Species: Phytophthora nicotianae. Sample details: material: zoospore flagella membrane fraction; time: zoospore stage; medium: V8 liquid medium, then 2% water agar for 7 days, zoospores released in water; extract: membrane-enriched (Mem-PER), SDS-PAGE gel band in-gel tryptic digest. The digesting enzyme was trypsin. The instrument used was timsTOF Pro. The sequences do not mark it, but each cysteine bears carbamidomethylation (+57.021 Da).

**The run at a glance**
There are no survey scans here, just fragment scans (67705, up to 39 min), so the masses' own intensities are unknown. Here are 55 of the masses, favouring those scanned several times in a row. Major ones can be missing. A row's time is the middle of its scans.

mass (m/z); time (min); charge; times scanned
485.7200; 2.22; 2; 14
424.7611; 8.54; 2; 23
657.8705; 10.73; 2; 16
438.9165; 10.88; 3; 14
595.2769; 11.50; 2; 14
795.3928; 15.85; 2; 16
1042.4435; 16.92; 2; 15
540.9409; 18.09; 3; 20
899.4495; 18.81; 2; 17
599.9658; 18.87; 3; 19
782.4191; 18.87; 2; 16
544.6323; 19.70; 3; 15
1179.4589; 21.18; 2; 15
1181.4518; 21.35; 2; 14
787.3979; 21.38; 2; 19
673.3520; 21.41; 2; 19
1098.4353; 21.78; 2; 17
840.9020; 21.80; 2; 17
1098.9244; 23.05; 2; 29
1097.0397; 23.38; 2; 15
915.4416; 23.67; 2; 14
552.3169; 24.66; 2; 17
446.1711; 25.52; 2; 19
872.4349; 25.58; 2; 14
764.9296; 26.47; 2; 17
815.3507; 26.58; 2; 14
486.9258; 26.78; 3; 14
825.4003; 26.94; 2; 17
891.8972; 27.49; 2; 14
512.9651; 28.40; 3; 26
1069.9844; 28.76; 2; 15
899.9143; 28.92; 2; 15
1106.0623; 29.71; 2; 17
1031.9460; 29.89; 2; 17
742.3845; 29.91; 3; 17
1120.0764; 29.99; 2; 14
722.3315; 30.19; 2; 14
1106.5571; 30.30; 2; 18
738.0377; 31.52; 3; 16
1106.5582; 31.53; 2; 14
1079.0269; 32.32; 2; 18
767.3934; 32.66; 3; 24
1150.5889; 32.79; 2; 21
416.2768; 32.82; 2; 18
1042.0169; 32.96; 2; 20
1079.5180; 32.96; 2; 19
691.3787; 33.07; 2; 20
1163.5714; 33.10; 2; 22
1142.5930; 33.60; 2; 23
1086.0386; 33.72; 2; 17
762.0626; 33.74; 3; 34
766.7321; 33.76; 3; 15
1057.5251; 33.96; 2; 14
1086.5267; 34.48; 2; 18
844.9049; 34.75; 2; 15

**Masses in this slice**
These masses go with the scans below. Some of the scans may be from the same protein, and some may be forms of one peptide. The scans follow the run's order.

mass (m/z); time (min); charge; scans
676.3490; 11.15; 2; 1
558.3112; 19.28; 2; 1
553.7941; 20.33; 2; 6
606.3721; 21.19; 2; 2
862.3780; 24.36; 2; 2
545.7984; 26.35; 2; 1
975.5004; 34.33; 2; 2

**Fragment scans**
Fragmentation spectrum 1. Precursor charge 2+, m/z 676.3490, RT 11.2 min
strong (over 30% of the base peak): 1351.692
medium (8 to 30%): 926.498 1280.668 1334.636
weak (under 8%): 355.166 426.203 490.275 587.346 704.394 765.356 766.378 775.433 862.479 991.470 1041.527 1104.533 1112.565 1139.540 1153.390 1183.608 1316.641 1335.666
Interpretation: APAADPNQPEITK
Estimated confidence: 99%
Other contenders: nothing close
Assigned peaks: 1351.692 [parent] | 1280.668 [y12] | 926.498 [y8] | 587.346 [y5] | 1041.527 [y9] | 426.203 [b5] | 765.356 [b8] | 1112.565 [y10] | 1183.608 [y11] | 355.166 [internal-QPE] | 991.470 [b10] | 1104.533 [b11]

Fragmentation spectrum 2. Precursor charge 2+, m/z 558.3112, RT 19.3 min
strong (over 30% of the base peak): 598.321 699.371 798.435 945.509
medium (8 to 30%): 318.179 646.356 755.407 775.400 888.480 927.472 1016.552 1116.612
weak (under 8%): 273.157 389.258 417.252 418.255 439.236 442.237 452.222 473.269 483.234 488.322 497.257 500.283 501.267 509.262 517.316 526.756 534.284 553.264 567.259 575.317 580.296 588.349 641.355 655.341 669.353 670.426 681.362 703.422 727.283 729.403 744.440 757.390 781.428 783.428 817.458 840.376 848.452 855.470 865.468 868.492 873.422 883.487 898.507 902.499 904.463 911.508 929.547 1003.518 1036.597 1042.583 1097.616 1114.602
Interpretation: VAFVTPPEGAK
Estimated confidence: 99%
Other contenders: nothing close
Assigned peaks: 699.371 [y7] | 598.321 [y6] | 798.435 [y8] | 945.509 [y9] | 1016.552 [y10] | 318.179 [b3] | 500.283 [b5-H2O] | 681.362 [y7-H2O] | 389.258 [a4] | 501.267 [y5] | 417.252 [b4]

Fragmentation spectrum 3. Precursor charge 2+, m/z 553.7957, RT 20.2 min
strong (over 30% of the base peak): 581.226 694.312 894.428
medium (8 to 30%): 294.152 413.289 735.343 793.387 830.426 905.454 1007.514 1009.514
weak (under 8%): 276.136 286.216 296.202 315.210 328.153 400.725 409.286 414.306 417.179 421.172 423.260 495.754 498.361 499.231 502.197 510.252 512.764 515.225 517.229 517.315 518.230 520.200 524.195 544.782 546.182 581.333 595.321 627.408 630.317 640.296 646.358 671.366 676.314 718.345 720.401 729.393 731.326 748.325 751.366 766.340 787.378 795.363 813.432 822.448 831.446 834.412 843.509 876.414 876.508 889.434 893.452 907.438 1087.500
Interpretation: VLTVLGDDM(ox)K
Estimated confidence: 99%
Other contenders: nothing close
Assigned peaks: 894.428 [y8] | 694.312 [y6] | 581.226 [y5] | 830.426 [y8-CH4SO] | 793.387 [y7] | 1007.514 [y9] | 294.152 [y2] | 524.195 [y4] | 630.317 [y6-CH4SO] | 544.782 [parent-H2O^2] | 495.754 [y9-NH3^2] | 286.216 [a3] | 676.314 [y6-H2O] | 296.202 [b3-H2O] | 813.432 [b8] | 876.414 [y8-H2O] | 517.229 [y5-CH4SO]

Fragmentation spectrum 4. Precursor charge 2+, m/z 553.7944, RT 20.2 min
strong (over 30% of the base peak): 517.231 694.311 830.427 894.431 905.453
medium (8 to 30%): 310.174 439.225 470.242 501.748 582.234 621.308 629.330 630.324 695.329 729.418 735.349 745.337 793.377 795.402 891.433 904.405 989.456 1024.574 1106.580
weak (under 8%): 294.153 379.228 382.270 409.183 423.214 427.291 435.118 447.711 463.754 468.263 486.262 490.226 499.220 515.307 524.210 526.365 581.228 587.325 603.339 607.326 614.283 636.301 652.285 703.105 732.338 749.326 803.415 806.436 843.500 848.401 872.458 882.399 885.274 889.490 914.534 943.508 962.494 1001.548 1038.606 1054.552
The same precursor as scan 3 and at about the same time. Shared peaks include scan 3's y2, y5, y6, y7 and y8.
Interpretation: VLTVLGDDM(ox)K
Estimated confidence: 99%
Other contenders: nothing close
Assigned peaks: 894.431 [y8] | 830.427 [y8-CH4SO] | 517.231 [y5-CH4SO] | 694.311 [y6] | 1106.580 [parent] | 793.377 [y7] | 447.711 [y8^2] | 294.153 [y2] | 435.118 [internal-GDDM(ox)] | 409.183 [y3] | 526.365 [b5] | 581.228 [y5] | 524.210 [y4]

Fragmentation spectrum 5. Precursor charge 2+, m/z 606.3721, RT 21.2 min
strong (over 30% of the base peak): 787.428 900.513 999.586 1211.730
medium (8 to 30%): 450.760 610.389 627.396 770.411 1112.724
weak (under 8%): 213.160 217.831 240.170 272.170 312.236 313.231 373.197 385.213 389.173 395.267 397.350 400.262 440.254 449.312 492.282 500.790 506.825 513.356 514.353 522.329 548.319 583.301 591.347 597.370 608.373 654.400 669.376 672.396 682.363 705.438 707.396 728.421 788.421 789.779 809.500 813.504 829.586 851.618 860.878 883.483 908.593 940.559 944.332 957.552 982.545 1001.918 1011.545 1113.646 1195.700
Interpretation: VLVLCNLKPR
Estimated confidence: 99%
Other contenders: nothing close
Assigned peaks: 1211.730 [parent] | 999.586 [y8] | 900.513 [y7] | 787.428 [y6] | 627.396 [y5] | 450.760 [y7^2] | 770.411 [y6-NH3] | 513.356 [y4] | 982.545 [y8-NH3] | 272.170 [y2] | 682.363 [b6-NH3] | 400.262 [y3] | 883.483 [y7-NH3] | 548.319 [y9-NH3^2] | 213.160 [b2] | 597.370 [parent-H2O^2] | 940.559 [b8]

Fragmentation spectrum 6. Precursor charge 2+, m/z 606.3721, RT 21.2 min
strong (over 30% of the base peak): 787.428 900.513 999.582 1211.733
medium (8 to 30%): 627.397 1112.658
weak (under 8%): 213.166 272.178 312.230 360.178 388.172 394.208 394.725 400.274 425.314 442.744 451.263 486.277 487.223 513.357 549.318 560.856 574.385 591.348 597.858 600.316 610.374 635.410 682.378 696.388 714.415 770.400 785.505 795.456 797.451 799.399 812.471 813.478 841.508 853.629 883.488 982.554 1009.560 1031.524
Same precursor as scan 5 and at about the same time. Shared peaks include scan 5's y4, y5, y6, y7 and y8.
Interpretation: VLVLCNLKPR
Estimated confidence: 99%
Other contenders: nothing close
Assigned peaks: 900.513 [y7] | 999.582 [y8] | 1211.733 [parent] | 787.428 [y6] | 1112.658 [y9] | 627.397 [y5] | 312.230 [b3] | 513.357 [y4] | 982.554 [y8-NH3] | 770.400 [y6-NH3] | 883.488 [y7-NH3] | 610.374 [y5-NH3] | 597.858 [parent-NH3^2] | 425.314 [b4] | 812.471 [b7] | 486.277 [internal-LVLC]

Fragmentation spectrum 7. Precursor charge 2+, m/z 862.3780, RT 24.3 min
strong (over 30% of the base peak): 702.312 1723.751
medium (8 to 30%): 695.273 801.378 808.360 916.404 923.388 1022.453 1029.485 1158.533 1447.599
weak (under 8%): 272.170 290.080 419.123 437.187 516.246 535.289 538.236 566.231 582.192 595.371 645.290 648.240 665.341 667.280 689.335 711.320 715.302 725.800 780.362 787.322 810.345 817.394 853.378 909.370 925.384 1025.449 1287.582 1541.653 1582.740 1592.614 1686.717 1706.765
Interpretation: LYCEEIDVGEDEPR
Estimated confidence: 99%
Other contenders: nothing close
Assigned peaks: 1723.751 [parent] | 702.312 [y6] | 916.404 [y8] | 1447.599 [y12] | 695.273 [b5] | 1029.485 [y9] | 1022.453 [b8] | 801.378 [y7] | 808.360 [b6] | 1158.533 [y10] | 923.388 [b7] | 566.231 [b4] | 1287.582 [y11] | 853.378 [parent-H2O^2] | 437.187 [b3] | 516.246 [y4] | 667.280 [a5] | 715.302 [y12-H2O^2] | 290.080 [internal-CE] | 645.290 [y5] | 272.170 [y2] | 538.236 [a4] | 582.192 [internal-YCEE] | 419.123 [internal-CEE] | 780.362 [a6]

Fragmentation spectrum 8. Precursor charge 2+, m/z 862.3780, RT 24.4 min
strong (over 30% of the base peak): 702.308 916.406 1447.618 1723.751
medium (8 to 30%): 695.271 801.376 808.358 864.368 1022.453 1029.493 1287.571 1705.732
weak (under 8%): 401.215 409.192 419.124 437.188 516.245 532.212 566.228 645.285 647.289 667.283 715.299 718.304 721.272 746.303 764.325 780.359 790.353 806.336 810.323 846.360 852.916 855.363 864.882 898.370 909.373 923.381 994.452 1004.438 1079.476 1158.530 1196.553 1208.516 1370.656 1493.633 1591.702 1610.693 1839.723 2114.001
Same precursor as scan 7 and at about the same time. Recurring here: scan 7's y5, y6, y7, y8, y9, y10, y11 and y12.
Interpretation: LYCEEIDVGEDEPR
Estimated confidence: 99%
Other contenders: nothing close
Assigned peaks: 1723.751 [parent] | 1447.618 [y12] | 702.308 [y6] | 916.406 [y8] | 1029.493 [y9] | 801.376 [y7] | 808.358 [b6] | 1022.453 [b8] | 695.271 [b5] | 1287.571 [y11] | 1158.530 [y10] | 923.381 [b7] | 437.188 [b3] | 566.228 [b4] | 645.285 [y5] | 780.359 [a6] | 1079.476 [b9] | 715.299 [y12-H2O^2] | 994.452 [a8] | 419.124 [internal-CEE] | 401.215 [y3] | 409.192 [a3] | 790.353 [b6-H2O] | 1004.438 [b8-H2O] | 532.212 [internal-CEEI] | 1208.516 [b10] | 516.245 [y4]

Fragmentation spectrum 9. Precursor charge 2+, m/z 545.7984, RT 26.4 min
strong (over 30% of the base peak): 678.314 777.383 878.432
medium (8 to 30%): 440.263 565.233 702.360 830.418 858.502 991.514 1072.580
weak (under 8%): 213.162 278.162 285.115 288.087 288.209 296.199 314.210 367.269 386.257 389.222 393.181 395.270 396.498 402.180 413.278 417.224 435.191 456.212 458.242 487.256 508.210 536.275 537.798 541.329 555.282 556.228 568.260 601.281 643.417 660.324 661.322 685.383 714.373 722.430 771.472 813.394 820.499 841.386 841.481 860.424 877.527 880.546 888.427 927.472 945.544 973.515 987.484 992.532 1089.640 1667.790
Relative to scan 4, this peptide measures about 15.99 Da lighter. Moved by the same mass: that scan's y3 to 393.181, y4 to 508.210, y5 to 565.233, y6 to 678.314, y7 to 777.383.
Interpretation: VLTVLGDDMK
Estimated confidence: 99%
Other contenders: nothing close
Assigned peaks: 878.432 [y8] | 678.314 [y6] | 777.383 [y7] | 565.233 [y5] | 991.514 [y9] | 395.270 [b4-H2O] | 487.256 [y9-H2O^2] | 860.424 [y8-H2O] | 314.210 [b3] | 508.210 [y4] | 393.181 [y3] | 213.162 [b2] | 973.515 [y9-H2O] | 296.199 [b3-H2O] | 413.278 [b4]

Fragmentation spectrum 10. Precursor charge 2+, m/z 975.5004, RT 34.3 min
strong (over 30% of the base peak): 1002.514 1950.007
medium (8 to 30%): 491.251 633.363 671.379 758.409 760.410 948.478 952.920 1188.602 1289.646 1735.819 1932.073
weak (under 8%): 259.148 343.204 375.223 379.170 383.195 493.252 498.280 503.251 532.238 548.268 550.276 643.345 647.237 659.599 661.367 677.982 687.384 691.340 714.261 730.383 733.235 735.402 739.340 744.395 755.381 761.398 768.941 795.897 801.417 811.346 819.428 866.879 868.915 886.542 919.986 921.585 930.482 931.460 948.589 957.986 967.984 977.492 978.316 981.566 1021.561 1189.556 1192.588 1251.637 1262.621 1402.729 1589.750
Interpretation: ITFEGLTGEPFSPAQVEK
Estimated confidence: 99%
Other contenders: nothing close
Assigned peaks: 1950.007 [parent] | 1002.514 [y9] | 671.379 [y6] | 1188.602 [y11] | 948.478 [b9] | 1289.646 [y12] | 758.409 [y7] | 491.251 [b4] | 633.363 [a6] | 744.395 [b7-H2O] | 819.428 [b8] | 1402.729 [y13] | 661.367 [b6] | 643.345 [b6-H2O] | 730.383 [y14^2] | 375.223 [y3] | 801.417 [b8-H2O] | 1192.588 [b11] | 493.252 [y9-NH3^2] | 548.268 [b5]

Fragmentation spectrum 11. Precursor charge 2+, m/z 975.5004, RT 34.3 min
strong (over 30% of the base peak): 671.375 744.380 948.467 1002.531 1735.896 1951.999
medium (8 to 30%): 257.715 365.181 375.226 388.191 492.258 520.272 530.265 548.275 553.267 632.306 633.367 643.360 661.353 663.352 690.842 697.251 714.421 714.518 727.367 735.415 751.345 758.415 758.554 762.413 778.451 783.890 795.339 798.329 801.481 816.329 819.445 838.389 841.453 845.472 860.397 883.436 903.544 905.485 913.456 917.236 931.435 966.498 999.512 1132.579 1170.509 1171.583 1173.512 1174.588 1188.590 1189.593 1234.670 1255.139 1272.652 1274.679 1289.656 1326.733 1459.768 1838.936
Same precursor as scan 10 and at about the same time. Recurring here: that scan's b8, b9, y3, y6, y7, y9, y11 and y12.
Interpretation: ITFEGLTGEPFSPAQVEK
Estimated confidence: 99%
Other contenders: nothing close
Assigned peaks: 1002.531 [y9] | 744.380 [b7-H2O] | 1735.896 [y16] | 948.467 [b9] | 671.375 [y6] | 819.445 [b8] | 643.360 [b6-H2O] | 530.265 [b5-H2O] | 633.367 [a6] | 905.485 [y8] | 661.353 [b6] | 1289.656 [y12] | 758.415 [y7] | 1189.593 [y11 iso1] | 375.226 [y3] | 548.275 [b5] | 1459.768 [y14] | 1174.588 [b11-H2O] | 1171.583 [y11-NH3] | 966.498 [parent-H2O^2] | 762.413 [b7] | 1188.590 [y11]

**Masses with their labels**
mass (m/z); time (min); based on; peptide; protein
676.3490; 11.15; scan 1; APAADPNQPEITK; Eukaryotic translation elongation factor 1 epsilon-1 (W2LIA0)
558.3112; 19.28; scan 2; VAFVTPPEGAK; Eukaryotic translation elongation factor 1 epsilon-1 (W2LIA0)
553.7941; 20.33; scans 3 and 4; VLTVLGDDM(ox)K; Eukaryotic translation elongation factor 1 epsilon-1 (W2LIA0)
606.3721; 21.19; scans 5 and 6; VLVLCNLKPR; Eukaryotic translation elongation factor 1 epsilon-1 (W2LIA0)
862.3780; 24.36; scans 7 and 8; LYCEEIDVGEDEPR; Eukaryotic translation elongation factor 1 epsilon-1 (W2LIA0)
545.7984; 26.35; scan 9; VLTVLGDDMK; Eukaryotic translation elongation factor 1 epsilon-1 (W2LIA0)
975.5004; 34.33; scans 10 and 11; ITFEGLTGEPFSPAQVEK; Eukaryotic translation elongation factor 1 epsilon-1 (W2LIA0)

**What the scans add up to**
- Scans 1, 2, 3, 4, 5, 6, 7, 8, 9, 10 and 11: 6 peptides of Eukaryotic translation elongation factor 1 epsilon-1 (AM587_10016845, W2LIA0). These scans cover residues 53-65, 85-98, 118-127, 152-162, 167-184 and 187-196 of its 227 residues.